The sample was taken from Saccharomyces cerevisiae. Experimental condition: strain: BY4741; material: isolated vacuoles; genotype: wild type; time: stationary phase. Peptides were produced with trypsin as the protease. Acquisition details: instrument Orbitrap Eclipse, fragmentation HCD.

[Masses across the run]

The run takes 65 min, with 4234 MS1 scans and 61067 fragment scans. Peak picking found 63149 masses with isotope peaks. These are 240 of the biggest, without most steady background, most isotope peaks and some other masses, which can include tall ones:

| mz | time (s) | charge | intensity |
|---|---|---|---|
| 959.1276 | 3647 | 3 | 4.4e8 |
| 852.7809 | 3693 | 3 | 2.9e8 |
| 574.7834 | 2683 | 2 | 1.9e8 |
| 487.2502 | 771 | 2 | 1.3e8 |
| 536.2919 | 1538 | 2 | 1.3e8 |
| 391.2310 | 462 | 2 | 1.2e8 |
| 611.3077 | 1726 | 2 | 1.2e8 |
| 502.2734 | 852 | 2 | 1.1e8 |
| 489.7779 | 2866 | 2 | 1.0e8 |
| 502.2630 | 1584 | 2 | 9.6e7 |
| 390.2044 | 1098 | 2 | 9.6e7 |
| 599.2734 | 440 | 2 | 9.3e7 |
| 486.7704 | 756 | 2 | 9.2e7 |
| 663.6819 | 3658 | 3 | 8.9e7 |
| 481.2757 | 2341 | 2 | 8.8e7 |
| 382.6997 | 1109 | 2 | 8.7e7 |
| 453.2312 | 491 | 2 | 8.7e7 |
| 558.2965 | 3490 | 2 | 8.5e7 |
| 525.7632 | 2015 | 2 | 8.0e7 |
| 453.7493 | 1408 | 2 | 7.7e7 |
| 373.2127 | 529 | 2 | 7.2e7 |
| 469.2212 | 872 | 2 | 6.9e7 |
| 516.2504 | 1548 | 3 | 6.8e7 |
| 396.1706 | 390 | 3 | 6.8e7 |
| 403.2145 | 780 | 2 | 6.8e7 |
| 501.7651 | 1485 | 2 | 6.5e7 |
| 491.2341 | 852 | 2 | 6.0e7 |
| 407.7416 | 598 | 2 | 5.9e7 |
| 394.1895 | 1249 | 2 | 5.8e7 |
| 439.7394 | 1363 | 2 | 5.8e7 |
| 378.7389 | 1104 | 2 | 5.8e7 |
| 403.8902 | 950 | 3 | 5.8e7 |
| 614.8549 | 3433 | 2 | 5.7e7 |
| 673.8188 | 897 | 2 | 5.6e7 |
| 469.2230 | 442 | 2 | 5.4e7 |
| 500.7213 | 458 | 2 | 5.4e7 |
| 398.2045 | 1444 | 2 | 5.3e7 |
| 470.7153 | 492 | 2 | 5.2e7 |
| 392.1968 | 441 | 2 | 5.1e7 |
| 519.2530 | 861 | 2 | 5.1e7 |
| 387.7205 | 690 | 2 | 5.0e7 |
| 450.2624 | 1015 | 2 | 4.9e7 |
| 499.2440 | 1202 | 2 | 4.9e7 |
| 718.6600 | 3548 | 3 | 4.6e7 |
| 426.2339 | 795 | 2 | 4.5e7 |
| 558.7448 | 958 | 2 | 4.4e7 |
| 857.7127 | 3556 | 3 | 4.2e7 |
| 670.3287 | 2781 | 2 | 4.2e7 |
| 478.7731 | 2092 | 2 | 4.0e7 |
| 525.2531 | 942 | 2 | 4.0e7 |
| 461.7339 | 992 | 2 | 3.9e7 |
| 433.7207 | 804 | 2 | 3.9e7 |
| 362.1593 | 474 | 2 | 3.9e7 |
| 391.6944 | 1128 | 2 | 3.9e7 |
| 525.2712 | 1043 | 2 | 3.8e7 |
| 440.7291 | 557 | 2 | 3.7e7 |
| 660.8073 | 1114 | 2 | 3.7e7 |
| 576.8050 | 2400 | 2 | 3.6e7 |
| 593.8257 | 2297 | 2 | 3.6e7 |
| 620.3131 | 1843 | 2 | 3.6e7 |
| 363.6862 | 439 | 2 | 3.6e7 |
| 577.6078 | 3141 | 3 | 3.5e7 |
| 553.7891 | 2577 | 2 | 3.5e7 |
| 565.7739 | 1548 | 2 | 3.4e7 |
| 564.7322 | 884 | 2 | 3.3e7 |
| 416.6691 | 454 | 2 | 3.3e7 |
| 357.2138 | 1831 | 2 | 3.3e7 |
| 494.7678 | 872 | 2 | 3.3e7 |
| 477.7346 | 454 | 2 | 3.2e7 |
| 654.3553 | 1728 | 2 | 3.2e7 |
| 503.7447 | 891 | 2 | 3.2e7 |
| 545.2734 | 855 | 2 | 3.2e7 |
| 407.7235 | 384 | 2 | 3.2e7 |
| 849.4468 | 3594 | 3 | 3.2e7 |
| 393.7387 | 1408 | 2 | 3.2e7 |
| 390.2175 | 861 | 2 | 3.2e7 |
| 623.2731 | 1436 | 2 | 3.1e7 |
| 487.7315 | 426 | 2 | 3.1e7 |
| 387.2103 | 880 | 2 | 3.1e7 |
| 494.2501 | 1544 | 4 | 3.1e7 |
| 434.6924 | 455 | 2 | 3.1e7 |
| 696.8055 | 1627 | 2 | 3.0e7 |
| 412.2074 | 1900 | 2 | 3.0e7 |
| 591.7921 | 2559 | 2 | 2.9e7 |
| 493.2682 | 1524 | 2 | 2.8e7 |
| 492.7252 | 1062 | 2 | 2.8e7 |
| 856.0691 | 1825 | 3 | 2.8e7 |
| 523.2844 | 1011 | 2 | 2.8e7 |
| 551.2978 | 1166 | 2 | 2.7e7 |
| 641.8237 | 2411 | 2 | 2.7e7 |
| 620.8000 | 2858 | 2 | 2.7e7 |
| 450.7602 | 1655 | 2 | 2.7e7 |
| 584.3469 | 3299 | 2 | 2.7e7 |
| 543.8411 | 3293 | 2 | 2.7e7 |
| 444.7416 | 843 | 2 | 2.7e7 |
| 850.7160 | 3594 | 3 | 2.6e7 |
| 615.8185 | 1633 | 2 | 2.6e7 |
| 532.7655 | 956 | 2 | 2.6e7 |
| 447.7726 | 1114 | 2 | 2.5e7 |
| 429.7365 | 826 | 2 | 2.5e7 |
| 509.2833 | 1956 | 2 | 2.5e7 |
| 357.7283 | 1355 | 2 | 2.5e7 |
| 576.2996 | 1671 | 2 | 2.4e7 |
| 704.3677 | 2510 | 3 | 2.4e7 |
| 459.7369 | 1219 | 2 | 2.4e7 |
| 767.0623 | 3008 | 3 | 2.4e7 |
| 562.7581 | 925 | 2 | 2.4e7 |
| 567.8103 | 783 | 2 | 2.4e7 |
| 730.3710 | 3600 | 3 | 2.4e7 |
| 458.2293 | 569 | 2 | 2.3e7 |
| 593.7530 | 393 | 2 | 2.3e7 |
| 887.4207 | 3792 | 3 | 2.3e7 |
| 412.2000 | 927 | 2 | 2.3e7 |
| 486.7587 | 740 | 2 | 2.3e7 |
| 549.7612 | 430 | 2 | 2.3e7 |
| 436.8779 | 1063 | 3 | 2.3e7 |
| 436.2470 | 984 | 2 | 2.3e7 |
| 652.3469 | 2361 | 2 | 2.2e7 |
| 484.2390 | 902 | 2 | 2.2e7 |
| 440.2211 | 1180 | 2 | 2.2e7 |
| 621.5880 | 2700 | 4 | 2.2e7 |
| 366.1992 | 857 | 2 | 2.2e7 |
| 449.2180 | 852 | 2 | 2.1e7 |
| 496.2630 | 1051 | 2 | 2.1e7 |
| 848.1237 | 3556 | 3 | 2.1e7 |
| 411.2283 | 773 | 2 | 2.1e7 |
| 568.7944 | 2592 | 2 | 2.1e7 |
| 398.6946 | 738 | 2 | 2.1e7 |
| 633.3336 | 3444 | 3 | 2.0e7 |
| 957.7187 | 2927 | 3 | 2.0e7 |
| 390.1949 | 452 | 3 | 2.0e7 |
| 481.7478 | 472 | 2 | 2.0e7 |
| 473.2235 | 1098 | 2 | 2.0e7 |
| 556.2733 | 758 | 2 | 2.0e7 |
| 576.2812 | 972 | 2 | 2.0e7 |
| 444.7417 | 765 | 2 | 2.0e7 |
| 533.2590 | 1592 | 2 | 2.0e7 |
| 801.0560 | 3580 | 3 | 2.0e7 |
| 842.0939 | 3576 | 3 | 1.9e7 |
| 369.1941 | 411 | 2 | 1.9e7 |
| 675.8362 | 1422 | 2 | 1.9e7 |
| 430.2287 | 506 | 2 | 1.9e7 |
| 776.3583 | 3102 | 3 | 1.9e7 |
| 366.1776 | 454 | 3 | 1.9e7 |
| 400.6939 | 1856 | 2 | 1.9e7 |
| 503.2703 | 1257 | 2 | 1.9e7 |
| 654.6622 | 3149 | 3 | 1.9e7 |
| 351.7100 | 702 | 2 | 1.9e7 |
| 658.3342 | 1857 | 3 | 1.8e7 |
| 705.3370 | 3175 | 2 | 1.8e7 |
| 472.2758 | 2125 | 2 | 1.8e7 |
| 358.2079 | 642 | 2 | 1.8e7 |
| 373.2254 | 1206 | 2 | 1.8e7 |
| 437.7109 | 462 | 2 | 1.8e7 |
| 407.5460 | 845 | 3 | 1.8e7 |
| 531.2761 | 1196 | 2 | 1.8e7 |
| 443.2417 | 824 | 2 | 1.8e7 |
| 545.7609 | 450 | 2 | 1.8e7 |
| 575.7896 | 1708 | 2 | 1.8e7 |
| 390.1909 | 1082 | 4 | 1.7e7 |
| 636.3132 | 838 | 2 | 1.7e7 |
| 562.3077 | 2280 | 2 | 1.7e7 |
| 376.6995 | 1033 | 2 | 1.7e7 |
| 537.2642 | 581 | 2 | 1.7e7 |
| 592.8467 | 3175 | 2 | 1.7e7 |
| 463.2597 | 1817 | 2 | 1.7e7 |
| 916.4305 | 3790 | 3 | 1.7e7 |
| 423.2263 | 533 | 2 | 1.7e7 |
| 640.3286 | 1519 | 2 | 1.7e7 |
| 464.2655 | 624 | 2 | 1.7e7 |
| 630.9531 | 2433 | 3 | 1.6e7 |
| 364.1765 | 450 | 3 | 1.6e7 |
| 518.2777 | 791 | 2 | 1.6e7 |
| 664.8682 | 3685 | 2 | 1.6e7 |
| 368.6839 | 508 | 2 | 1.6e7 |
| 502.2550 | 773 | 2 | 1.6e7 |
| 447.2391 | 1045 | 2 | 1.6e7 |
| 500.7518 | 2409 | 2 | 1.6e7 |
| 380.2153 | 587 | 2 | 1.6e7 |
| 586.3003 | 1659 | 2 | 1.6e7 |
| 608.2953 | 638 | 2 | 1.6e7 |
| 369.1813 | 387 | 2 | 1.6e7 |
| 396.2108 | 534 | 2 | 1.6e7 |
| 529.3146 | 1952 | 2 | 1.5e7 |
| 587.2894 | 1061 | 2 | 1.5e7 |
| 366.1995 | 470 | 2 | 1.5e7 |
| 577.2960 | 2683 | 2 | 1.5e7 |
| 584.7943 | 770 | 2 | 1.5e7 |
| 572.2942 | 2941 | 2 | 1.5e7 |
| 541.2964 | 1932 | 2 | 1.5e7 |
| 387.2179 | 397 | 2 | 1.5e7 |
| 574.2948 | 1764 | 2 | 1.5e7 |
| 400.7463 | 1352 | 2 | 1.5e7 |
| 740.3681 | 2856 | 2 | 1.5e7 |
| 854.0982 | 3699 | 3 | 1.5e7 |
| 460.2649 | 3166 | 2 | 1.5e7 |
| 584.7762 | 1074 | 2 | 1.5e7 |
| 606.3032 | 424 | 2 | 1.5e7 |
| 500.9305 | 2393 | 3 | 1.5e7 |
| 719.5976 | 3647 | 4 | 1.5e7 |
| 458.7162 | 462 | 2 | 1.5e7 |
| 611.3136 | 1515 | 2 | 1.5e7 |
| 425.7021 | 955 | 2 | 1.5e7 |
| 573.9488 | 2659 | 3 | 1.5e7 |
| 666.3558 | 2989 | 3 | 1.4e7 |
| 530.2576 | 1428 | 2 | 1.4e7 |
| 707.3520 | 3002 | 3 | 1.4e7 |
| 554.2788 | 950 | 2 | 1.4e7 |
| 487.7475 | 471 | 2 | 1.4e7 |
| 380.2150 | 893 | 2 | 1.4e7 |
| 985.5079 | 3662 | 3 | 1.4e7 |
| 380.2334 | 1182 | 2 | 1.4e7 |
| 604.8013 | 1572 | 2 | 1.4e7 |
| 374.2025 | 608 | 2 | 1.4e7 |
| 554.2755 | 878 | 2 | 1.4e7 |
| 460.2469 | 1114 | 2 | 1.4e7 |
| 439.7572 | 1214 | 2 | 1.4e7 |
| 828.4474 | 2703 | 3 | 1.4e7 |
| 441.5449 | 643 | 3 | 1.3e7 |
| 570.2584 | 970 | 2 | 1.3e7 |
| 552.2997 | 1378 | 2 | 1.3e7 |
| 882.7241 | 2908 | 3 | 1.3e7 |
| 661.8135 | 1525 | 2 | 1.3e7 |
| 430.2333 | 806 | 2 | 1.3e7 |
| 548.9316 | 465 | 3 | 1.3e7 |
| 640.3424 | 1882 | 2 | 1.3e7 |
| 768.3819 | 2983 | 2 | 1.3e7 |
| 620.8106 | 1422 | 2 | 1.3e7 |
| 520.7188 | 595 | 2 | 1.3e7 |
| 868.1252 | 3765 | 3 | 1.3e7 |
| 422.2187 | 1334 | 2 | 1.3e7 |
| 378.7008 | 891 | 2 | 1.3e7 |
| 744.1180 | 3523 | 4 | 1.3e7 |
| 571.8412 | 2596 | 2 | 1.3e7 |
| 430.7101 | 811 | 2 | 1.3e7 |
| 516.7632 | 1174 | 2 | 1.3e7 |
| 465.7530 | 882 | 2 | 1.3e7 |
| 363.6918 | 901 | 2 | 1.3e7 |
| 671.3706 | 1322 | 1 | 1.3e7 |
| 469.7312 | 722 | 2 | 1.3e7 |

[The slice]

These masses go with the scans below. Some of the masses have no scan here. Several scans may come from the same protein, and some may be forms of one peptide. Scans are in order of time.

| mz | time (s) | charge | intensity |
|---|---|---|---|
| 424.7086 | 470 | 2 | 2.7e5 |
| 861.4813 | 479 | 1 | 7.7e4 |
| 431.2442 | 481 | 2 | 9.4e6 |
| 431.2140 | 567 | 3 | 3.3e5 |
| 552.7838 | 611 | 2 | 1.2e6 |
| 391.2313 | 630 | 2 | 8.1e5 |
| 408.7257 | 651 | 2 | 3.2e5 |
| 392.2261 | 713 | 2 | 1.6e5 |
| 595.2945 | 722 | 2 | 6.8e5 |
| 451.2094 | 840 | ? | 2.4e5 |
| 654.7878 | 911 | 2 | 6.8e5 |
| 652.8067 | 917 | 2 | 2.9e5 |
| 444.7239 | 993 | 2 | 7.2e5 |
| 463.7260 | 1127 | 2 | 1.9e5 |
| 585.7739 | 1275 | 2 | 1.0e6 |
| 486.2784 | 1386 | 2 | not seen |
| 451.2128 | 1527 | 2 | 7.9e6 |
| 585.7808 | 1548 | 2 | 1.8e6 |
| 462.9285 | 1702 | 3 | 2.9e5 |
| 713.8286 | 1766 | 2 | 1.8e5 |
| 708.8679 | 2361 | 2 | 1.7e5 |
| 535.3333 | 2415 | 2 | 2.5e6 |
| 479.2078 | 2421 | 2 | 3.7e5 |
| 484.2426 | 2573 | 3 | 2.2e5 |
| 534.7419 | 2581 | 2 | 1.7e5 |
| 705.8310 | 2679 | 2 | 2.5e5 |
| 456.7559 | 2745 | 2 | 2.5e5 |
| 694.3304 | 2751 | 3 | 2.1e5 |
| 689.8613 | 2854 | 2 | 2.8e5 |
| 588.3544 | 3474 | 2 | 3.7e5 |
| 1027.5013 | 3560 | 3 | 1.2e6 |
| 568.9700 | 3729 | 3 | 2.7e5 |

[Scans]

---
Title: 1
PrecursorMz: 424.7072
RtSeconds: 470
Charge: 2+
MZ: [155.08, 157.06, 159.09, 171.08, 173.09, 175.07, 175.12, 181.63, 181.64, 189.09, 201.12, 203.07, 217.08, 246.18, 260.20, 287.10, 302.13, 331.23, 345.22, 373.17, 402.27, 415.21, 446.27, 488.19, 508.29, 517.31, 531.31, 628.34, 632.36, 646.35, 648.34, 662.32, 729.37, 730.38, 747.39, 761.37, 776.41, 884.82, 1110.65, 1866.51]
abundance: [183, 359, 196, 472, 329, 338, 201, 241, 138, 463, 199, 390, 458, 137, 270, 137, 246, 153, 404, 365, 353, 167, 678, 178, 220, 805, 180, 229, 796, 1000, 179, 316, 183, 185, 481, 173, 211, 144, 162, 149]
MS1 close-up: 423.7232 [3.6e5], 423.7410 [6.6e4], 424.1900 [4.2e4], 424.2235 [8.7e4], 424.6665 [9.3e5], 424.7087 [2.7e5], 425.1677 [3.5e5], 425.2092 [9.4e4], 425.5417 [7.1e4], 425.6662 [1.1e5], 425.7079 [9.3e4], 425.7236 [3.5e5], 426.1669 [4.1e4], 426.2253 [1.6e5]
Best hit: SDEATGLR
Confidence: 99%
Close rivals: none
Source protein: Protein transport protein SBH1 (SBH1, P52870)
Interpreted peaks: 646.35 (y6) | 517.31 (y5) | 446.27 (y4) | 345.22 (y3) | 203.07 (b2) | 175.07 (a2) | 302.13 (int EAT) | 628.34 (y6-H2O) | 175.12 (y1) | 761.37 (y7)

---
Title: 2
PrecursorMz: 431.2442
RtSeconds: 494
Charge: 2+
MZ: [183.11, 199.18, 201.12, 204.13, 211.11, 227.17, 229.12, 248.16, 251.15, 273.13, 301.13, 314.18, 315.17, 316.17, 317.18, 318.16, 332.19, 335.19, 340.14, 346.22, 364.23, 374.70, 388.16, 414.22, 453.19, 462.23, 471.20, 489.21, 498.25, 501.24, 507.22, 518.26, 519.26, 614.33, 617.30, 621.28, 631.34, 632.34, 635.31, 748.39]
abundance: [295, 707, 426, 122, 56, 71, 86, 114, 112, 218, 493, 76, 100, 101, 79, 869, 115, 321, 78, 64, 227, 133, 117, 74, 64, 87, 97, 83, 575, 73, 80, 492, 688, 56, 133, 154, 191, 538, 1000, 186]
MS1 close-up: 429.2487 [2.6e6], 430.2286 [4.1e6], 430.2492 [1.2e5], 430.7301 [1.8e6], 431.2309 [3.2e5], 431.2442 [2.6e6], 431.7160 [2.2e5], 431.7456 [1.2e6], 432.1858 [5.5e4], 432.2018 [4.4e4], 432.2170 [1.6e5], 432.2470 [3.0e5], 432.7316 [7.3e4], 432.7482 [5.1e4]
Best hit: LIHYSTK
Confidence: 99%
Close rivals: none
Source protein: Cerevisin (PRB1, P09232)
Interpreted peaks: 635.31 (y5) | 318.16 (y5++) | 199.18 (a2) | 498.25 (y4) | 301.13 (int HY) | 335.19 (y3) | 364.23 (b3) | 273.13 (int HY-CO) | 748.39 (y6) | 374.70 (y6++) | 617.30 (y5-H2O) | 388.16 (int HYS) | 248.16 (y2) | 251.15 (int IH) | 489.21 (int HYST) | 317.18 (y3-H2O) | 227.17 (b2) | 346.22 (b3-H2O) | 614.33 (b5)

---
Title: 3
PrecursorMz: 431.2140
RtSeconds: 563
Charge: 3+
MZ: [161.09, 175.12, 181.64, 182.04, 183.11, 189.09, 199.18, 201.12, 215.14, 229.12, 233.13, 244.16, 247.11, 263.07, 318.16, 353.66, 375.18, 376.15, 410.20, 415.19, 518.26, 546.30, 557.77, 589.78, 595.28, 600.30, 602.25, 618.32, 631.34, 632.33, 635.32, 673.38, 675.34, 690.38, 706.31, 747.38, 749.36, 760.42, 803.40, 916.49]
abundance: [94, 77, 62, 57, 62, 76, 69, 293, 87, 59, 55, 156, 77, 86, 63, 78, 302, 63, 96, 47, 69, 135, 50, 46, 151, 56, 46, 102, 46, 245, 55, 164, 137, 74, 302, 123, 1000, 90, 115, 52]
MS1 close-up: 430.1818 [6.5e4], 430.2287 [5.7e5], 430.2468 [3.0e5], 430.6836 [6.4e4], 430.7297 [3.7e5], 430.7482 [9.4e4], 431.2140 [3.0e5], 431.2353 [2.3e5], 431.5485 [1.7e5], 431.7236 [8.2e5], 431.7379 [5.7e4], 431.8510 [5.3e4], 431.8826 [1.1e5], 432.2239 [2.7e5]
Best hit: IDM[Oxidation]LQEGGERK
Confidence: 99%
Close rivals: none
Source protein: Vacuolar protein sorting-associated protein 21 (VPS21, P36017)
Interpreted peaks: 201.12 (a2) | 675.34 (y6) | 546.30 (y5) | 803.40 (y7) | 376.15 (b3) | 229.12 (b2) | 916.49 (y8) | 557.77 (y10-CH4SO++) | 589.78 (y10++)

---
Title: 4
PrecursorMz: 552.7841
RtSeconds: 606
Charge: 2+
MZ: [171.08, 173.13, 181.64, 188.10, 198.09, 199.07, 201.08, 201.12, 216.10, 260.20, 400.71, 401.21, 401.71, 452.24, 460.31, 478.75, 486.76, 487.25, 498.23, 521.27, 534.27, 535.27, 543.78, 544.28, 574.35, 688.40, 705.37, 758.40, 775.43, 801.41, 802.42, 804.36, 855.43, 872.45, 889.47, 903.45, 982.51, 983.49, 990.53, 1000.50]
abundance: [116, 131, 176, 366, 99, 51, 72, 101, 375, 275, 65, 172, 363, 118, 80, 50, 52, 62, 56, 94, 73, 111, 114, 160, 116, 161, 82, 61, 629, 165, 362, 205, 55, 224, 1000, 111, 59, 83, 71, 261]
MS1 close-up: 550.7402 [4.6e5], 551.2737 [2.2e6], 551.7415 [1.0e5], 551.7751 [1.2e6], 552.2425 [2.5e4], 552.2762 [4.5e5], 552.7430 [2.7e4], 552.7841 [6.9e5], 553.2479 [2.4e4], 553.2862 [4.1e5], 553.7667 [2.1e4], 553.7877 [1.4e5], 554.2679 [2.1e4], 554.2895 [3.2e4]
Best hit: NTNSNNSILK
Confidence: 99%
Close rivals: none
Source protein: Protein transport protein SBH1 (SBH1, P52870)
Interpreted peaks: 889.47 (y8) | 775.43 (y7) | 216.10 (b2) | 188.10 (a2) | 260.20 (y2) | 872.45 (y8-NH3) | 688.40 (y6) | 544.28 (parent-NH3++) | 173.13 (int SI-CO) | 574.35 (y5) | 543.78 (parent-H2O++) | 201.12 (int SI) | 198.09 (b2-H2O) | 460.31 (y4) | 487.25 (y9-NH3++) | 758.40 (y7-NH3) | 486.76 (y9-H2O++) | 199.07 (b2-NH3)

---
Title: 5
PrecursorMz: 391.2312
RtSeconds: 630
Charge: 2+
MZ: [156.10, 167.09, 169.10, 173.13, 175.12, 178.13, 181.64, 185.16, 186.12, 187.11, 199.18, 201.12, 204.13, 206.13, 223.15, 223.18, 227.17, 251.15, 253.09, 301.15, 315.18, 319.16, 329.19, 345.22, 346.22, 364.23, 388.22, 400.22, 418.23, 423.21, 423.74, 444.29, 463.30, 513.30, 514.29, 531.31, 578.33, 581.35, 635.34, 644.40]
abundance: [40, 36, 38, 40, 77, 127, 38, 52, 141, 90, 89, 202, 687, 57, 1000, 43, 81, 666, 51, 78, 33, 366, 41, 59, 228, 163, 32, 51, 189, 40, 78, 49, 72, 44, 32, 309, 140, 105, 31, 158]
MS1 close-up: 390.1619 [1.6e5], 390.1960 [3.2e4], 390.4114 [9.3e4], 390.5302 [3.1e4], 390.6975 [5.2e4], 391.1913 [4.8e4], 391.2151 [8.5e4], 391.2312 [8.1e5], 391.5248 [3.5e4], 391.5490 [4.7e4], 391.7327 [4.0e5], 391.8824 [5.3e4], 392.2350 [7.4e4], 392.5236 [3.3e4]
Best hit: HIIVDGK
Confidence: 99%
Close rivals: none
Source protein: Glyceraldehyde-3-phosphate dehydrogenase 3 (TDH3, P00359)
Interpreted peaks: 223.15 (a2) | 204.13 (y2) | 251.15 (b2) | 319.16 (y3) | 531.31 (y5) | 346.22 (b3-H2O) | 418.23 (y4) | 364.23 (b3) | 644.40 (y6) | 186.12 (y2-H2O) | 578.33 (b5) | 187.11 (y2-NH3) | 199.18 (int II-CO) | 227.17 (int II) | 301.15 (y3-H2O) | 463.30 (b4) | 400.22 (y4-H2O) | 513.30 (y5-H2O) | 635.34 (b6)

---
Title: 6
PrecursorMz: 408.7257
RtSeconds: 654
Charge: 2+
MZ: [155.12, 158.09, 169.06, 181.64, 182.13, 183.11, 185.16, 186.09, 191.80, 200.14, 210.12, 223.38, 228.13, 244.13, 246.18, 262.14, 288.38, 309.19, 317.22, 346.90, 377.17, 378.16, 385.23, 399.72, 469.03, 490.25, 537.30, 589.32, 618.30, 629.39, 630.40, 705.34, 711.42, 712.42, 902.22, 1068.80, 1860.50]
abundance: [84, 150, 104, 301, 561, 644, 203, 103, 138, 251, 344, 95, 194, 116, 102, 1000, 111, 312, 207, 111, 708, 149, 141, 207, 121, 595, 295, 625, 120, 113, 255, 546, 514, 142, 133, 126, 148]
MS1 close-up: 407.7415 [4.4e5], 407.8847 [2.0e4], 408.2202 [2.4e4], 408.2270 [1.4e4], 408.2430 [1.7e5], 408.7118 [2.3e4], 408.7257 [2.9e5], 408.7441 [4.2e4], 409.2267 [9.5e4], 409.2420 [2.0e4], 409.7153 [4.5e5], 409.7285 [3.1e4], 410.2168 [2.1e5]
Best hit: QVVIDDK
Confidence: 98%
Close rivals: none
Source protein: Ras-like protein 1 (RAS1, P01119)
Interpreted peaks: 262.14 (y2) | 377.17 (y3) | 589.32 (y5) | 490.25 (y4) | 210.12 (b2-H2O) | 309.19 (b3-H2O) | 537.30 (b5-H2O) | 200.14 (a2) | 399.72 (parent-H2O++) | 228.13 (b2) | 244.13 (y2-H2O)

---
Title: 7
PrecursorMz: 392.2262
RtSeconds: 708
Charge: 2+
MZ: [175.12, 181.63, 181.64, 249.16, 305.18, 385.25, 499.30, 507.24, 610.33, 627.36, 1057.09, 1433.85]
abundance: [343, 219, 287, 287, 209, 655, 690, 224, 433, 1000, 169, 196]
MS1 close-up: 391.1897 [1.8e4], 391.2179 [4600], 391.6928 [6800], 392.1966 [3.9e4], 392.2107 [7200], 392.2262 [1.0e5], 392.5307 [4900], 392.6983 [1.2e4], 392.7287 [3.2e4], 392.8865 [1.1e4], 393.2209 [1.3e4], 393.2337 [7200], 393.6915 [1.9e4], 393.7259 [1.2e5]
Best hit: GVQNPIR
Confidence: 99%
Close rivals: none
Source protein: Vacuolar protein sorting-associated protein 35 (VPS35, P34110)
Interpreted peaks: 627.36 (y5) | 499.30 (y4) | 385.25 (y3) | 610.33 (y5-NH3) | 175.12 (y1)

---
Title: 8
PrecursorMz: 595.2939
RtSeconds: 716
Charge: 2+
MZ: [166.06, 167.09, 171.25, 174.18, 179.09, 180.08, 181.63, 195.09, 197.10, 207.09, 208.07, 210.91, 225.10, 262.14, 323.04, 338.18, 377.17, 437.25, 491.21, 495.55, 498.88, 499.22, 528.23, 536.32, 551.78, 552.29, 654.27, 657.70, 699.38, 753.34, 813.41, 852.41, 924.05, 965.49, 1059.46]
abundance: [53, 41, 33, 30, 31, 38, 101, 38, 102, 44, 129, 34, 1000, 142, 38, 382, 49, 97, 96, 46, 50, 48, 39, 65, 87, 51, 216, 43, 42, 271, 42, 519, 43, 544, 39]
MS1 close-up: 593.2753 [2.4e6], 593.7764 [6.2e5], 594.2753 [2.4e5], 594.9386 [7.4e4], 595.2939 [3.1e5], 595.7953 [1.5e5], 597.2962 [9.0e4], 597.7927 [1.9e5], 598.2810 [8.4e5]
Best hit: SHIVVYNDDK
Confidence: 99%
Close rivals: none
Source protein: FAS1 domain-containing protein YDR262W (YDR262W, Q12331)
Interpreted peaks: 225.10 (b2) | 965.49 (y8) | 852.41 (y7) | 338.18 (b3) | 753.34 (y6) | 654.27 (y5) | 262.14 (y2) | 197.10 (a2) | 437.25 (b4) | 491.21 (y4) | 551.78 (y9++) | 536.32 (b5) | 377.17 (y3) | 207.09 (b2-H2O) | 699.38 (b6)

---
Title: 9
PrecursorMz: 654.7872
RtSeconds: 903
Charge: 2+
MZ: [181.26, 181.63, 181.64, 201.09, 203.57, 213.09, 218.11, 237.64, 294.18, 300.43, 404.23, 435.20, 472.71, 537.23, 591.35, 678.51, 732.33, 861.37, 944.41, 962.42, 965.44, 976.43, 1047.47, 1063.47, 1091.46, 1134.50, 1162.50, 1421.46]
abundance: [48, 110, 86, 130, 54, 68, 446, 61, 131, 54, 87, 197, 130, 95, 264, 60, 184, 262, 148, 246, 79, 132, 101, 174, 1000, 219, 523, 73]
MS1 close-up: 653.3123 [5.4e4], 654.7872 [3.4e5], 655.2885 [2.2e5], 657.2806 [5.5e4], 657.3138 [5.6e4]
Best hit: DYRPAEETEAQ
Confidence: 99%
Close rivals: none
Source protein: Small ribosomal subunit protein uS3 (RPS3, P05750)
Interpreted peaks: 1091.46 (b9) | 1162.50 (b10) | 218.11 (y2) | 861.37 (b7) | 962.42 (b8) | 1134.50 (a10) | 435.20 (b3) | 732.33 (b6) | 1063.47 (a9) | 944.41 (b8-H2O) | 472.71 (b8-H2O++) | 201.09 (y2-NH3) | 537.23 (b9-H2O++)

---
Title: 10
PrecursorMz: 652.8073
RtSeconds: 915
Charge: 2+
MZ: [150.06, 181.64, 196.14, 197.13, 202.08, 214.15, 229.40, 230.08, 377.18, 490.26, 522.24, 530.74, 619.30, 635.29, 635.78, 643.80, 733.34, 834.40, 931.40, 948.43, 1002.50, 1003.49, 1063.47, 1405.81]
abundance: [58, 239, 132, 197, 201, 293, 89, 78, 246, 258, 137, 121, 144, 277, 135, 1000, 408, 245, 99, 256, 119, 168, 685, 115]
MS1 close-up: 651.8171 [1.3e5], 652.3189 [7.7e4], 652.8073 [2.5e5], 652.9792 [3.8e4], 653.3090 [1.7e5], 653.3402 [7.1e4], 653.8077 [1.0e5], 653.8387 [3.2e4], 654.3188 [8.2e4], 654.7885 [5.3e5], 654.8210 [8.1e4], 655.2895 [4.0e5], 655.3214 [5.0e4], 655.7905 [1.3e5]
Best hit: QLDNTNEIRDS
Confidence: 99%
Close rivals: none
Source protein: Ras-like protein 1 (RAS1, P01119)
Interpreted peaks: 643.80 (parent-H2O++) | 1063.47 (y9) | 733.34 (y6) | 214.15 (a2) | 490.26 (y4) | 948.43 (y8) | 377.18 (y3) | 834.40 (y7) | 202.08 (int DN-CO) | 619.30 (y5) | 931.40 (y8-NH3) | 230.08 (int DN)

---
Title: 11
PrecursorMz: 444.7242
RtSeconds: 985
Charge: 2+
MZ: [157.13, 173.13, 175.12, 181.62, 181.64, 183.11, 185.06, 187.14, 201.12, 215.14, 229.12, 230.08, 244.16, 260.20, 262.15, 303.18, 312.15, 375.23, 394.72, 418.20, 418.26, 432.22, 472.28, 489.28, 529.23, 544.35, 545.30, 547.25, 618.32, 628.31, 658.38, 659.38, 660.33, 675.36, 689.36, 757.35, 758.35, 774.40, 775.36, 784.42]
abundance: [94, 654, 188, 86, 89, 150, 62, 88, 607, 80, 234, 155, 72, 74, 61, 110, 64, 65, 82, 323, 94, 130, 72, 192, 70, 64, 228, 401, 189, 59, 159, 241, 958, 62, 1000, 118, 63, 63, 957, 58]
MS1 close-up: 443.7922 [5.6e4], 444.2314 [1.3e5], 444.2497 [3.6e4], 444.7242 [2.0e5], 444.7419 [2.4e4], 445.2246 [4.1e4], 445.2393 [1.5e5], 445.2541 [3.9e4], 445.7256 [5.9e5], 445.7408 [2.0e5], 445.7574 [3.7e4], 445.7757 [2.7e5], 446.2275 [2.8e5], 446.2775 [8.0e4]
Best hit: LDLENER
Confidence: 98%
Close rivals: none
Source protein: Ras-like protein 1 (RAS1, P01119)
Interpreted peaks: 660.33 (y5) | 775.36 (y6) | 201.12 (a2) | 547.25 (y4) | 418.20 (y3) | 229.12 (b2) | 175.12 (y1) | 757.35 (y6-H2O) | 529.23 (y4-H2O)
Further peaks fit a co-eluting peptide: SLAENLSR [z=2] - 375.23 (y3) | 489.28 (y4) | 618.32 (y5) | 689.36 (y6)

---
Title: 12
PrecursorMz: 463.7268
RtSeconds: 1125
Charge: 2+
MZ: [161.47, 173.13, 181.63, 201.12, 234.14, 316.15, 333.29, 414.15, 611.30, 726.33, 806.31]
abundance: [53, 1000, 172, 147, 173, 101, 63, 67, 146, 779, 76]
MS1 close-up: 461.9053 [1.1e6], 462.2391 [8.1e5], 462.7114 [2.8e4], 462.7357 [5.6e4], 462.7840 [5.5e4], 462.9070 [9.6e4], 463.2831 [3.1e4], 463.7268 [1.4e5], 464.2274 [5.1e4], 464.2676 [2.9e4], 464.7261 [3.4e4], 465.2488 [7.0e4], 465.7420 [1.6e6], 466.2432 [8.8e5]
Best hit: SIDFTESK
Confidence: 75%
Close rivals: none
Source protein: FAS1 domain-containing protein YDR262W (YDR262W, Q12331), if the peptide is right
Interpreted peaks: 173.13 (a2) | 726.33 (y6) | 234.14 (y2) | 201.12 (b2) | 611.30 (y5) | 316.15 (b3)

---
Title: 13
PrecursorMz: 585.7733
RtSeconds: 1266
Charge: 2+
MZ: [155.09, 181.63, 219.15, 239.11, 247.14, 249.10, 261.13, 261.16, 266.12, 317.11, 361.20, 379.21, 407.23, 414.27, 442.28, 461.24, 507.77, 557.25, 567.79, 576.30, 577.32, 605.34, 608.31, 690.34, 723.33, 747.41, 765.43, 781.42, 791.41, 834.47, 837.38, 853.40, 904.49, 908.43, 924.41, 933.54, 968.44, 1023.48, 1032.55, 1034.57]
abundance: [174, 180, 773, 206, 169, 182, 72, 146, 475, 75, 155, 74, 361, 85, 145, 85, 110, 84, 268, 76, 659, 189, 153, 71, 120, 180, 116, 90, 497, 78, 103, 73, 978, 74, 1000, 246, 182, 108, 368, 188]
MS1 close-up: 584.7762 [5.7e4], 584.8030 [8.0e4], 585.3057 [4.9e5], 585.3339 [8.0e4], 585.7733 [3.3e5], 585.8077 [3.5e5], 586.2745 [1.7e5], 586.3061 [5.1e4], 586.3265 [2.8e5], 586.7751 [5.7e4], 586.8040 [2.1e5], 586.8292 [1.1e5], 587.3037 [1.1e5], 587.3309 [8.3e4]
Best hit: FVSNDFAENK
Confidence: 99%
Close rivals: none
Source protein: Vacuolar protein sorting-associated protein 21 (VPS21, P36017)
Interpreted peaks: 924.41 (y8) | 219.15 (a2) | 247.14 (b2) | 608.31 (y5) | 261.16 (y2) | 723.33 (y6) | 1023.48 (y9) | 837.38 (y7) | 461.24 (y4) | 317.11 (int SND)

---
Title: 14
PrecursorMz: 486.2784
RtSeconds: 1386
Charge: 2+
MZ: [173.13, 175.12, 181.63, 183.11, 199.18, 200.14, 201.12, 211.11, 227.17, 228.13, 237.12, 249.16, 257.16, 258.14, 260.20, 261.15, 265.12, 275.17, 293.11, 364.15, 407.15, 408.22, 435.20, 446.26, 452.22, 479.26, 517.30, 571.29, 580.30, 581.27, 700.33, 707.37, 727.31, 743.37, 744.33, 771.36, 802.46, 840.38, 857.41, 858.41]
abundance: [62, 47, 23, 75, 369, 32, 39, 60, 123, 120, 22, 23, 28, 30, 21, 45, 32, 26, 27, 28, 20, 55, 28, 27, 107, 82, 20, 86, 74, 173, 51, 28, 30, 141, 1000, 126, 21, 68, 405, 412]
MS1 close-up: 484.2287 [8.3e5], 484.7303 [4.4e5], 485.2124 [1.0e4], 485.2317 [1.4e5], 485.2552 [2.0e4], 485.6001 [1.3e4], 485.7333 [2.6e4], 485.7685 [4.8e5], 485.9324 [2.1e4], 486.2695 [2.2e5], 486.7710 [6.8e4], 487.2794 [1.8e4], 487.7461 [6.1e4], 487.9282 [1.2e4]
Best hit: VQNLAADLK
Confidence: 60%
Close rivals: none
Source protein: Meiotic sister-chromatid recombination protein 6, mitochondrial (MSC6, Q08818), if the peptide is right
Interpreted peaks: 228.13 (b2) | 580.30 (b6-NH3) | 211.11 (b2-NH3) | 200.14 (a2) | 446.26 (y4) | 260.20 (y2) | 517.30 (y5)

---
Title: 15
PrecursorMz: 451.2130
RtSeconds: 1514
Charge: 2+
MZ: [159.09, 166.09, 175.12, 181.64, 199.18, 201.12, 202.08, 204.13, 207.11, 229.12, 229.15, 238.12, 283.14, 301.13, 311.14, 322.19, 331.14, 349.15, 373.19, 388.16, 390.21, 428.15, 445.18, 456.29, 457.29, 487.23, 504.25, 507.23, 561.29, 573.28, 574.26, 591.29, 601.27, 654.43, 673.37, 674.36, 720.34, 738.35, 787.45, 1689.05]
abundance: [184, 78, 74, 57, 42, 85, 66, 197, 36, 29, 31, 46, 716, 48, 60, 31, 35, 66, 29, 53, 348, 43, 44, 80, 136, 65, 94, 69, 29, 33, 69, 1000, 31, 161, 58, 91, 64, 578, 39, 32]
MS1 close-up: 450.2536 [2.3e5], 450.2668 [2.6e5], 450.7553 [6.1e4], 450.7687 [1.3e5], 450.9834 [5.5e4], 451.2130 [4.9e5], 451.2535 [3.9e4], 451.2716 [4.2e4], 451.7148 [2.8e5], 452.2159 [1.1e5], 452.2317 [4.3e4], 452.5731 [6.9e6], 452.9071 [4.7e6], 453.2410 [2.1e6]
Best hit: YFSNWGK
Confidence: 99%
Close rivals: none
Source protein: Cerevisin (PRB1, P09232)
Interpreted peaks: 591.29 (y5) | 283.14 (a2) | 738.35 (y6) | 390.21 (y3) | 204.13 (y2) | 159.09 (imm. W) | 504.25 (y4) | 574.26 (y5-NH3) | 202.08 (int SN) | 349.15 (int FSN) | 487.23 (y4-NH3) | 720.34 (y6-H2O) | 311.14 (b2) | 388.16 (int SNW) | 301.13 (int NW) | 445.18 (int SNWG) | 331.14 (int FSN-H2O) | 573.28 (y5-H2O) | 373.19 (y3-NH3)

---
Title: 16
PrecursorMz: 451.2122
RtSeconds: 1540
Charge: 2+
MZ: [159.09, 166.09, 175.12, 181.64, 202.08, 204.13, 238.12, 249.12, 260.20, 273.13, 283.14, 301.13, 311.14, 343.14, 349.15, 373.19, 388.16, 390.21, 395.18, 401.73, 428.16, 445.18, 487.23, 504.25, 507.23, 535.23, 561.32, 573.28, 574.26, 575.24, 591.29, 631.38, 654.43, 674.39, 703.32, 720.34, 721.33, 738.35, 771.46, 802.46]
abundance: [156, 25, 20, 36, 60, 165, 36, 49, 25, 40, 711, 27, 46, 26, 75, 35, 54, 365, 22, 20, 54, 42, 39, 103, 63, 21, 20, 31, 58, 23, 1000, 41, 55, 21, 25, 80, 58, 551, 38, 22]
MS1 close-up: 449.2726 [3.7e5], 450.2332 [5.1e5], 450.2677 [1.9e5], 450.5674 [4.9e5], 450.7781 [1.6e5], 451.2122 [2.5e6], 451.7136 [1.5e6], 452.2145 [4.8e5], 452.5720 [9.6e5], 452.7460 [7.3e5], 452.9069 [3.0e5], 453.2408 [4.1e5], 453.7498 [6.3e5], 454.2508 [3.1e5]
Same precursor as scan 15 and at about the same time. The peaks in common include scan 15's b2, y2, y3, y4, y5 and y6.
Best hit: YFSNWGK
Confidence: 99%
Close rivals: none
Source protein: Cerevisin (PRB1, P09232)
Interpreted peaks: 591.29 (y5) | 283.14 (a2) | 738.35 (y6) | 390.21 (y3) | 204.13 (y2) | 159.09 (imm. W) | 504.25 (y4) | 720.34 (y6-H2O) | 349.15 (int FSN) | 202.08 (int SN) | 721.33 (y6-NH3) | 574.26 (y5-NH3) | 388.16 (int SNW) | 311.14 (b2) | 445.18 (int SNWG) | 273.13 (int NW-CO) | 487.23 (y4-NH3) | 373.19 (y3-NH3) | 573.28 (y5-H2O) | 301.13 (int NW) | 535.23 (int FSNW)

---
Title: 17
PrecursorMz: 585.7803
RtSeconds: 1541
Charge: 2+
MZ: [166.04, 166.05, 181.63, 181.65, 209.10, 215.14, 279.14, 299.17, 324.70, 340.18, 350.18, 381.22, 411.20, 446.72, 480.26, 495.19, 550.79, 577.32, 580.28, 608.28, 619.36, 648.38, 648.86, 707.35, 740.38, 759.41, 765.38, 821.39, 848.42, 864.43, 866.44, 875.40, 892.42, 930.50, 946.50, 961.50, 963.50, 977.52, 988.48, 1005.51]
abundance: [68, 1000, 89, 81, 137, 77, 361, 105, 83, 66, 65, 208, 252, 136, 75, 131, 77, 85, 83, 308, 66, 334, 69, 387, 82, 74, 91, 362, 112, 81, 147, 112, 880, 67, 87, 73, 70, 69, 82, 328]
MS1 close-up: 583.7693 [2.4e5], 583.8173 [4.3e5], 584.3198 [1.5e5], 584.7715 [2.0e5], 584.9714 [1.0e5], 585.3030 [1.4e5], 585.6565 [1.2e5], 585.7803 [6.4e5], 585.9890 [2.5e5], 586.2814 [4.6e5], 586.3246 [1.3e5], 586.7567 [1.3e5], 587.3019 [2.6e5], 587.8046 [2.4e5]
Best hit: AHNGDLVNAIM[Oxidation]
Confidence: 99%
Close rivals: none
Source protein: Nascent polypeptide-associated complex subunit alpha (EGD2, P38879)
Interpreted peaks: 166.05 (y1) | 892.42 (b9) | 707.35 (b7) | 821.39 (b8) | 279.14 (y2) | 1005.51 (b10) | 608.28 (b6) | 411.20 (b8++) | 209.10 (b2) | 446.72 (b9++) | 495.19 (b5) | 848.42 (y8) | 875.40 (b9-NH3) | 299.17 (int NAI) | 580.28 (a6) | 988.48 (b10-NH3) | 864.43 (a9) | 215.14 (y2-CH4SO) | 977.52 (a10) | 350.18 (y3)

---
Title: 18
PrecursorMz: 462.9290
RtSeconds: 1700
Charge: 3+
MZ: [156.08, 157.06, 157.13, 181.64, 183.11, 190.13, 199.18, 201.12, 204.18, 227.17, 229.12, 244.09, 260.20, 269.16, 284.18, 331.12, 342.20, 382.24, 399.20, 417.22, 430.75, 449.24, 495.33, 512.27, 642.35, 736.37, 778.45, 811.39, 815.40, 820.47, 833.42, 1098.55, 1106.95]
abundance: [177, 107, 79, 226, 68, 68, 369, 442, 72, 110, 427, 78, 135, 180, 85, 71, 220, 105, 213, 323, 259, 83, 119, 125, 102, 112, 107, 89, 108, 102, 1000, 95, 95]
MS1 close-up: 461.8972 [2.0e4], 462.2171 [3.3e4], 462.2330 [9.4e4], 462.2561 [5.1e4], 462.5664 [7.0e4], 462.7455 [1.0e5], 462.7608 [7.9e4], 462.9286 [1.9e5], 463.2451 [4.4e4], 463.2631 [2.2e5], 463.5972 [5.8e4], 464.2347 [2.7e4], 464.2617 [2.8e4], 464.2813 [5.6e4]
Best hit: ILDLVPSHIHDK
Confidence: 99%
Close rivals: none
Source protein: Fructose-1,6-bisphosphatase (FBP1, P09201)
Interpreted peaks: 833.42 (y7) | 201.12 (int LD-CO) | 229.12 (int LD) | 199.18 (a2) | 417.22 (y7++) | 342.20 (b3) | 399.20 (y3) | 736.37 (y6) | 227.17 (b2)

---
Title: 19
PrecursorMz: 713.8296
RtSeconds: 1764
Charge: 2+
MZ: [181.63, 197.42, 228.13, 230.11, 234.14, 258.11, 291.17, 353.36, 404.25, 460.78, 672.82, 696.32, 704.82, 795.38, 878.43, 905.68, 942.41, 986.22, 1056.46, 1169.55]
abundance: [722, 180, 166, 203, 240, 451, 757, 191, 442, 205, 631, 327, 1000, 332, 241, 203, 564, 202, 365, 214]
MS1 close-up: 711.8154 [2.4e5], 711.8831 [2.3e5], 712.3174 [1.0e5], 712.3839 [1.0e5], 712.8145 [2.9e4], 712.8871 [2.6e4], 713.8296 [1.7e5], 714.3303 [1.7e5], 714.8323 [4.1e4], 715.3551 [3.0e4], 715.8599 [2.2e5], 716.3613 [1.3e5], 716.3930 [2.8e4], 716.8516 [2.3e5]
Best hit: QELNM[Oxidation]DEFIGSK
Confidence: 99%
Close rivals: none
Source protein: Cerevisin (PRB1, P09232)
Interpreted peaks: 704.82 (parent-H2O++) | 291.17 (y3) | 942.41 (y8) | 258.11 (b2) | 404.25 (y4) | 1056.46 (y9) | 795.38 (y7) | 878.43 (y8-CH4SO) | 234.14 (y2) | 1169.55 (y10) | 230.11 (a2) | 228.13 (int LN)

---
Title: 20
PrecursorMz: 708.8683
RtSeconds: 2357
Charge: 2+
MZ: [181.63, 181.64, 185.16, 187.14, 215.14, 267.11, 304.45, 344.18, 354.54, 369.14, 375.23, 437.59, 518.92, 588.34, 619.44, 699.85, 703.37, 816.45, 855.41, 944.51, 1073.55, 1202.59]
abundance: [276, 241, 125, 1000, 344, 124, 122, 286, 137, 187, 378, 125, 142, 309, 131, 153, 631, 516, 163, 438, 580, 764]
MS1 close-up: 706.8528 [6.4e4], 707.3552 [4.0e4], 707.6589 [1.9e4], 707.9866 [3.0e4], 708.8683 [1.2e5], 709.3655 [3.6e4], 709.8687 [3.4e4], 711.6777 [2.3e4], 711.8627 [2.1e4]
Best hit: TLEEQIDNVSLR
Confidence: 99%
Close rivals: none
Source protein: HSP70 co-chaperone SNL1 (SNL1, P40548)
Interpreted peaks: 187.14 (a2) | 1202.59 (y10) | 703.37 (y6) | 1073.55 (y9) | 816.45 (y7) | 944.51 (y8) | 375.23 (y3) | 215.14 (b2) | 588.34 (y5) | 344.18 (b3)

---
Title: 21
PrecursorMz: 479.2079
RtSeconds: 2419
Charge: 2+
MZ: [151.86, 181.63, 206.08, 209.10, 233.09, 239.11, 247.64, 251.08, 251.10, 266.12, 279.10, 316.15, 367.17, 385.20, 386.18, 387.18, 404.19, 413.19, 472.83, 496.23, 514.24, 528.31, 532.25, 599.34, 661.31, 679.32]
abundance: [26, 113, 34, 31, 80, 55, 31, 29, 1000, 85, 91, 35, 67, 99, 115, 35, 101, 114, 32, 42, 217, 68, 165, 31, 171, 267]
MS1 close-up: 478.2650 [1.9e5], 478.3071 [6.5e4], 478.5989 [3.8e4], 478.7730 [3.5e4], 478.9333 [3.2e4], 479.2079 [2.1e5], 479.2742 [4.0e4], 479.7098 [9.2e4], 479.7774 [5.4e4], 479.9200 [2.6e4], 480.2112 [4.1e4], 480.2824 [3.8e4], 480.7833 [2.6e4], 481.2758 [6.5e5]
Best hit: DYFGAHTF
Confidence: 65%
Close rivals: none
Source protein: 6-phosphogluconate dehydrogenase, decarboxylating 1 (GND1, P38720) (or a close relative), if the peptide is right
Interpreted peaks: 251.10 (a2) | 679.32 (y6) | 514.24 (y5-H2O) | 661.31 (y6-H2O) | 532.25 (y5) | 386.18 (y3-H2O) | 413.19 (int FGAH) | 404.19 (y3) | 279.10 (b2) | 266.12 (int GAH) | 367.17 (int GAHT) | 239.11 (int HT) | 209.10 (int AH)

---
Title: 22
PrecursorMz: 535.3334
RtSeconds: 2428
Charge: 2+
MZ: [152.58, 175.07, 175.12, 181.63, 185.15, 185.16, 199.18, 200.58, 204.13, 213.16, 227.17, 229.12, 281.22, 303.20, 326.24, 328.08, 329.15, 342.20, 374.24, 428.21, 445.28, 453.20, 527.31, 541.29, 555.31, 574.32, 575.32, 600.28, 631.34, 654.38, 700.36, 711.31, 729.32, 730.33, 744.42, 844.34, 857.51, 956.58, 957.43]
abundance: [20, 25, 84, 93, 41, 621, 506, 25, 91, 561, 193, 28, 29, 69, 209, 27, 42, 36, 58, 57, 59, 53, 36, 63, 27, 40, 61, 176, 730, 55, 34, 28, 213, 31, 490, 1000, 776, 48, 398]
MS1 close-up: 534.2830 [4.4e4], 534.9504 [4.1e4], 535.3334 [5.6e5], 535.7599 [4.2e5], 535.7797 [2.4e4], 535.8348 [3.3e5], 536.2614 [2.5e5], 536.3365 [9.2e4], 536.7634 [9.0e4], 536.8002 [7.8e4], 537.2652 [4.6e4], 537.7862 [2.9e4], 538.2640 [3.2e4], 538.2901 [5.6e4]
Best hit: LVLLGEAAVGK
Confidence: 99%
Close rivals: none
Source protein: Vacuolar protein sorting-associated protein 21 (VPS21, P36017)
Interpreted peaks: 857.51 (y9) | 631.34 (y7) | 185.16 (a2) | 213.16 (b2) | 199.18 (int LL-CO) | 744.42 (y8) | 326.24 (b3) | 227.17 (int LL) | 204.13 (y2) | 303.20 (y3) | 445.28 (y5) | 374.24 (y4) | 956.58 (y10) | 329.15 (int GEAA) | 574.32 (y6)

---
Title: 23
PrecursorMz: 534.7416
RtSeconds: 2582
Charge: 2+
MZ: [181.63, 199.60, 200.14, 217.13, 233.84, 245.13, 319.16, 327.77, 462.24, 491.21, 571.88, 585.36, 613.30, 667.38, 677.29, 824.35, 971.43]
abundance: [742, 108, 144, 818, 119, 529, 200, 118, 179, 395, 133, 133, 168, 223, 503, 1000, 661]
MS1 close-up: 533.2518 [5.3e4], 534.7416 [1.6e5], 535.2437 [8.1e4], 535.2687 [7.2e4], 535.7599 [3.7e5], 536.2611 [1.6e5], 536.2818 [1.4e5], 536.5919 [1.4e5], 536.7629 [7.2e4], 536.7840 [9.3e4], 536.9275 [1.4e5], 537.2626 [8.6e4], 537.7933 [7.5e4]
Best hit: PFFWGDGDK
Confidence: 99%
Close rivals: none
Source protein: Cytochrome c oxidase subunit 13, mitochondrial (COX13, P32799)
Interpreted peaks: 824.35 (y7) | 217.13 (a2) | 971.43 (y8) | 245.13 (b2) | 677.29 (y6) | 491.21 (y5) | 319.16 (y3)

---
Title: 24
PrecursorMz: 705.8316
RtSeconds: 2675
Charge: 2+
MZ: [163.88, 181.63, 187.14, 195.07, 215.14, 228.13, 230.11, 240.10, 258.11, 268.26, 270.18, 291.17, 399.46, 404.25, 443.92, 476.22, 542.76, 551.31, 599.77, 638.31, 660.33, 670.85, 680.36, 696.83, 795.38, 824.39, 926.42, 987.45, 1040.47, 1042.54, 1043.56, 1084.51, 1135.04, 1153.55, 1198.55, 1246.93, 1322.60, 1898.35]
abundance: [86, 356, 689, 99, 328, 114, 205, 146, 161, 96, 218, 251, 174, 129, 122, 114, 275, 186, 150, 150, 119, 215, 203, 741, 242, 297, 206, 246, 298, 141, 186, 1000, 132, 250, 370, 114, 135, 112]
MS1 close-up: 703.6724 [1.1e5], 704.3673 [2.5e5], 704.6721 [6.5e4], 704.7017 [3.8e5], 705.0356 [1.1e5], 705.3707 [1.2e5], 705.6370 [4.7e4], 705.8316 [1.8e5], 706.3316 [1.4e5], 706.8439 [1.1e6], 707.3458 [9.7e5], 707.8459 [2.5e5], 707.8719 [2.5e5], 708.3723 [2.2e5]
Compared with scan 19, this peptide measures about 16.00 Da lighter. The peaks in common include scan 19's b2, y3, y4 and y7. Moved by the same mass: that scan's y8 to 926.42, y9 to 1040.47, y10 to 1153.55.
Best hit: QELNMDEFIGSK
Confidence: 99%
Close rivals: none
Source protein: Cerevisin (PRB1, P09232)
Interpreted peaks: 696.83 (parent-H2O++) | 1040.47 (y9) | 291.17 (y3) | 1153.55 (y10) | 795.38 (y7) | 926.42 (y8) | 230.11 (a2) | 680.36 (y6) | 551.31 (y5) | 258.11 (b2) | 240.10 (b2-H2O) | 404.25 (y4)

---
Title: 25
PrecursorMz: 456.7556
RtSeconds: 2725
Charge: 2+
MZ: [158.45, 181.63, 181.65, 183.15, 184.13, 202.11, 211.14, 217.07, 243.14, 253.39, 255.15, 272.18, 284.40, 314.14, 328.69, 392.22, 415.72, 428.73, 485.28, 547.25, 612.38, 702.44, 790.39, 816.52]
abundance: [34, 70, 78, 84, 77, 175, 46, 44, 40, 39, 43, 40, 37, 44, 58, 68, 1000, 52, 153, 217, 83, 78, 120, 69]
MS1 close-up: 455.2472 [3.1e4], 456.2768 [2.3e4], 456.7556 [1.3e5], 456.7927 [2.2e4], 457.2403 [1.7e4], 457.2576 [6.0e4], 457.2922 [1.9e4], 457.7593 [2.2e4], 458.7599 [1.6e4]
Best hit: no peptide assigned

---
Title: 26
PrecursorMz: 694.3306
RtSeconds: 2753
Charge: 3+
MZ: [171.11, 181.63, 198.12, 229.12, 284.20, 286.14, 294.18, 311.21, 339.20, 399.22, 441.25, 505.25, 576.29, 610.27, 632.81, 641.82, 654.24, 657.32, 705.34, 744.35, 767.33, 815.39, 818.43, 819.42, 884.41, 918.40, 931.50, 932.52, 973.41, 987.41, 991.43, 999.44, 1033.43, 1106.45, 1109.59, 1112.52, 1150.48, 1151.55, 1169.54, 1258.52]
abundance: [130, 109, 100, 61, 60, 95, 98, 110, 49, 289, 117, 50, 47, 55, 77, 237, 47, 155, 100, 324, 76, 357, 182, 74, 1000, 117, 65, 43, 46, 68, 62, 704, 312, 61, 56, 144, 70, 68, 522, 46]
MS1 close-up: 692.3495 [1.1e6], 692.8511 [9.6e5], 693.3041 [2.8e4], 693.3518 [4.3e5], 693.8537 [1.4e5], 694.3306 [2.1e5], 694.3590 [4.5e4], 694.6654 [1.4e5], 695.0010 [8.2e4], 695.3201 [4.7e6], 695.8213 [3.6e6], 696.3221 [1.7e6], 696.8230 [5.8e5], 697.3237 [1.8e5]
Best hit: EHDTNGIYGYIIENDTVK
Confidence: 90%
Close rivals: none
Source protein: ER membrane protein complex subunit 1 (EMC1, P25574)
Interpreted peaks: 744.35 (b13-H2O++) | 818.43 (y7) | 918.40 (b16++) | 705.34 (y6) | 767.33 (b7) | 1150.48 (b10) | 987.41 (b9) | 931.50 (y8) | 576.29 (y5) | 654.24 (b6)

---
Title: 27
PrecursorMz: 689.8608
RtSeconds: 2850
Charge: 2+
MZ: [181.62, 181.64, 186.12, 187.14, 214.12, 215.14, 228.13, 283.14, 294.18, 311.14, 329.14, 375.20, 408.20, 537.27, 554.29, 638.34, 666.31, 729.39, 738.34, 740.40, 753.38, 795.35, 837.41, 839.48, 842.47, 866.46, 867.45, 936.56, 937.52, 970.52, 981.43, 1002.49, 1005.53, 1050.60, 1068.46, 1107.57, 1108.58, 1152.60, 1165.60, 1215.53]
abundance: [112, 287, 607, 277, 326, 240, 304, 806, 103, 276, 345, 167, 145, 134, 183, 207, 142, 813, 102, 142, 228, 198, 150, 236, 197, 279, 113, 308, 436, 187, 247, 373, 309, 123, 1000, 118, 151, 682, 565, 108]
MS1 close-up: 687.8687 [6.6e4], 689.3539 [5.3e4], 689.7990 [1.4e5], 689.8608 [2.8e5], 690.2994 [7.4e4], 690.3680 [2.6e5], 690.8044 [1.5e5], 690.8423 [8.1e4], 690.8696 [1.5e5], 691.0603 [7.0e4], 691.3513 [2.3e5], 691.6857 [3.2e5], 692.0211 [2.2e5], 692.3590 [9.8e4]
Best hit: NVDIAIDSTGVFK
Confidence: 99%
Close rivals: none
Source protein: Glyceraldehyde-3-phosphate dehydrogenase 3 (TDH3, P00359)
Interpreted peaks: 186.12 (a2) | 1165.60 (y11) | 329.14 (b3) | 214.12 (b2) | 866.46 (y8) | 311.14 (b3-H2O) | 753.38 (y7) | 638.34 (y6) | 1050.60 (y10) | 294.18 (y2)

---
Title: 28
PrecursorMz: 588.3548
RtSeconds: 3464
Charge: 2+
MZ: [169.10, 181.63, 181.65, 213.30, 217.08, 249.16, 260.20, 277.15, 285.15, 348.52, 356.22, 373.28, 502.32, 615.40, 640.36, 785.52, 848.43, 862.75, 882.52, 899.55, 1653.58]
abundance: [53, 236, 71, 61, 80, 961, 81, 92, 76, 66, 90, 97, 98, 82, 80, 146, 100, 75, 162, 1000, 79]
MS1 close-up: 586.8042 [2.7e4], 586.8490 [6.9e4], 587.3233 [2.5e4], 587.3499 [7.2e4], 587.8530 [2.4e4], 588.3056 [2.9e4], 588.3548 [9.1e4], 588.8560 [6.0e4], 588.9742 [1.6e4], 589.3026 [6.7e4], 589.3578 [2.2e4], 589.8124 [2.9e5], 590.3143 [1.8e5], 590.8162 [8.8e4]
Best hit: YINGLIELIK
Confidence: 99%
Close rivals: none
Source protein: Vacuolar protein sorting-associated protein 35 (VPS35, P34110)
Interpreted peaks: 899.55 (y8) | 249.16 (a2) | 882.52 (y8-NH3) | 785.52 (y7) | 502.32 (y4) | 373.28 (y3) | 277.15 (b2) | 356.22 (int LIE) | 615.40 (y5) | 260.20 (y2) | 285.15 (int ING)

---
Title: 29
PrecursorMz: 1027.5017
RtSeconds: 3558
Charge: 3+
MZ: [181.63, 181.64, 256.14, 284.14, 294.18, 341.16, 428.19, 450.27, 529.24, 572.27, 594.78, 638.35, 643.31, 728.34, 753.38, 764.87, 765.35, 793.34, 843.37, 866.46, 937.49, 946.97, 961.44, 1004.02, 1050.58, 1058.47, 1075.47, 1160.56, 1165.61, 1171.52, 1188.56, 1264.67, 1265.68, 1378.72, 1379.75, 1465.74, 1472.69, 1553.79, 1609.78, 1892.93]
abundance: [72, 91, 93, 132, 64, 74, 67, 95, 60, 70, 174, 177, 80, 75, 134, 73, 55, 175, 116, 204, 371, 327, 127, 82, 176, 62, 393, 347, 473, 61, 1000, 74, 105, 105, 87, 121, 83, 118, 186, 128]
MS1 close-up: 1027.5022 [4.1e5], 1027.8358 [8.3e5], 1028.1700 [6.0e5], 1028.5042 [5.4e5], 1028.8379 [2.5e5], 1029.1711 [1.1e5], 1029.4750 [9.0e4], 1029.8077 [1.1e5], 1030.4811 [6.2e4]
Compared with scan 27, the neutral mass is about 1701.78 Da heavier. The peaks in common include scan 27's y2, y6, y7, y8, y10 and y11.
Best hit: TYQERDPANLPWGSSNVDIAIDSTGVFK
Confidence: 99%
Close rivals: none
Source protein: Glyceraldehyde-3-phosphate dehydrogenase 3 (TDH3, P00359)
Interpreted peaks: 1188.56 (b10) | 1165.61 (y11) | 1075.47 (b9) | 937.49 (y9) | 1160.56 (a10) | 946.97 (y18++) | 866.46 (y8) | 1609.78 (y16) | 638.35 (y6) | 1050.58 (y10) | 793.34 (b6) | 594.78 (b10++) | 753.38 (y7) | 284.14 (int PW) | 1892.93 (y18) | 961.44 (b8) | 1465.74 (y14) | 843.37 (b15-NH3++) | 1265.68 (y12 isotope) | 1378.72 (y13) | 450.27 (y4) | 256.14 (int PW-CO) | 643.31 (b11++) | 1264.67 (y12) | 341.16 (int PWG) | 294.18 (y2) | 1171.52 (b10-NH3) | 529.24 (b9-H2O++) | 765.35 (a6)

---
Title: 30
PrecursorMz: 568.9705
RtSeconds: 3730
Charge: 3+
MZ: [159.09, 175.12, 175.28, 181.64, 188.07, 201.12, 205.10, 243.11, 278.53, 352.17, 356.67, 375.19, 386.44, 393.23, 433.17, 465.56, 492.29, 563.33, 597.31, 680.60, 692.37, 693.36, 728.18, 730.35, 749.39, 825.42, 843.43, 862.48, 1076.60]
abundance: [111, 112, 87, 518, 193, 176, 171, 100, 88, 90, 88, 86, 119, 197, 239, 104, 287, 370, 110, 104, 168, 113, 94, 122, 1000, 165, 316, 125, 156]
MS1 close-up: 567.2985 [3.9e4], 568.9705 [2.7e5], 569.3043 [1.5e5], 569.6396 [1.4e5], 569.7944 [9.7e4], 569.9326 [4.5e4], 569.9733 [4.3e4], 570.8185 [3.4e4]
Best hit: DLGM[Oxidation]PVTLIGEAVFAR
Confidence: 99%
Close rivals: none
Source protein: 6-phosphogluconate dehydrogenase, decarboxylating 1 (GND1, P38720) (or a close relative)
Interpreted peaks: 749.39 (y7) | 563.33 (y5) | 843.43 (b8) | 492.29 (y4) | 433.17 (b4) | 393.23 (y3) | 201.12 (a2) | 692.37 (y6) | 825.42 (b8-H2O) | 1076.60 (y10) | 862.48 (y8) | 730.35 (b7) | 175.12 (y1)

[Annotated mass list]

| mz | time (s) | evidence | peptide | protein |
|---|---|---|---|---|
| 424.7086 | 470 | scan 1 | SDEATGLR | SBH1 |
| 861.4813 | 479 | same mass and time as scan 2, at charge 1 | LIHYSTK | PRB1 |
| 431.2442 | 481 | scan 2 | LIHYSTK | PRB1 |
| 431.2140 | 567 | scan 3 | IDM[Oxidation]LQEGGERK | VPS21 |
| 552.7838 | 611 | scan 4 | NTNSNNSILK | SBH1 |
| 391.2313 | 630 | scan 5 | HIIVDGK | TDH3 |
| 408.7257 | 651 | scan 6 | QVVIDDK | RAS1 |
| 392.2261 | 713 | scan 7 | GVQNPIR | VPS35 |
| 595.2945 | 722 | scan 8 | SHIVVYNDDK | YDR262W |
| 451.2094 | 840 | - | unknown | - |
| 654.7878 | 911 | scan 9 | DYRPAEETEAQ | RPS3 |
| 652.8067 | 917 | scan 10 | QLDNTNEIRDS | RAS1 |
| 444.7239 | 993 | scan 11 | LDLENER | RAS1 |
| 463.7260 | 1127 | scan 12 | SIDFTESK (uncertain) | YDR262W, if the peptide is right |
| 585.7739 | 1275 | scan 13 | FVSNDFAENK | VPS21 |
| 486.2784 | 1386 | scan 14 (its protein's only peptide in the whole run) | VQNLAADLK (uncertain) | MSC6, if the peptide is right (rests on one peptide) |
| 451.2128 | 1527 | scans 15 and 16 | YFSNWGK | PRB1 |
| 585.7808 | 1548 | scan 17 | AHNGDLVNAIM[Oxidation] | EGD2 |
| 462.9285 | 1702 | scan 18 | ILDLVPSHIHDK | FBP1 |
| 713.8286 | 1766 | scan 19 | QELNM[Oxidation]DEFIGSK | PRB1 |
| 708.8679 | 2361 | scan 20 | TLEEQIDNVSLR | SNL1 |
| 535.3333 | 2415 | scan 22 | LVLLGEAAVGK | VPS21 |
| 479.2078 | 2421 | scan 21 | DYFGAHTF (uncertain) | GND1 (or a close relative), if the peptide is right |
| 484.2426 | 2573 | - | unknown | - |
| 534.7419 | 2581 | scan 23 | PFFWGDGDK | COX13 |
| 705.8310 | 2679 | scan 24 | QELNMDEFIGSK | PRB1 |
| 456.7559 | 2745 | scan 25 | unknown | - |
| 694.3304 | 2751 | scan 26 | EHDTNGIYGYIIENDTVK | EMC1 |
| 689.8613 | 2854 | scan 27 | NVDIAIDSTGVFK | TDH3 |
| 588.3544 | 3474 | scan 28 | YINGLIELIK | VPS35 |
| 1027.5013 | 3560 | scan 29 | TYQERDPANLPWGSSNVDIAIDSTGVFK | TDH3 |
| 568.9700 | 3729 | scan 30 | DLGM[Oxidation]PVTLIGEAVFAR | GND1 (or a close relative) |

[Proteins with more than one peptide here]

- Scans 1 and 4: 2 peptides of Protein transport protein SBH1 (SBH1, P52870). These scans cover residues 32-41 and 44-51 of its 82 residues.
- Scans 2, 15, 16, 19 and 24: 3 peptides of Cerevisin (PRB1, P09232). These scans cover residues 484-490, 560-566 and 606-617 of its 635 residues.
- Scans 3, 13 and 22: 3 peptides of Vacuolar protein sorting-associated protein 21 (VPS21, P36017). These scans cover residues 10-20, 27-36 and 122-132 of its 210 residues.
- Scans 5, 27 and 29: 3 peptides of Glyceraldehyde-3-phosphate dehydrogenase 3 (TDH3, P00359). These scans cover residues 64-70 and 74-101 of its 332 residues.
- Scans 6, 10 and 11: 3 peptides of Ras-like protein 1 (RAS1, P01119). These scans cover residues 50-56, 125-131 and 184-194 of its 309 residues.
- Scans 7 and 28: 2 peptides of Vacuolar protein sorting-associated protein 35 (VPS35, P34110). These scans cover residues 130-136 and 818-827 of its 944 residues.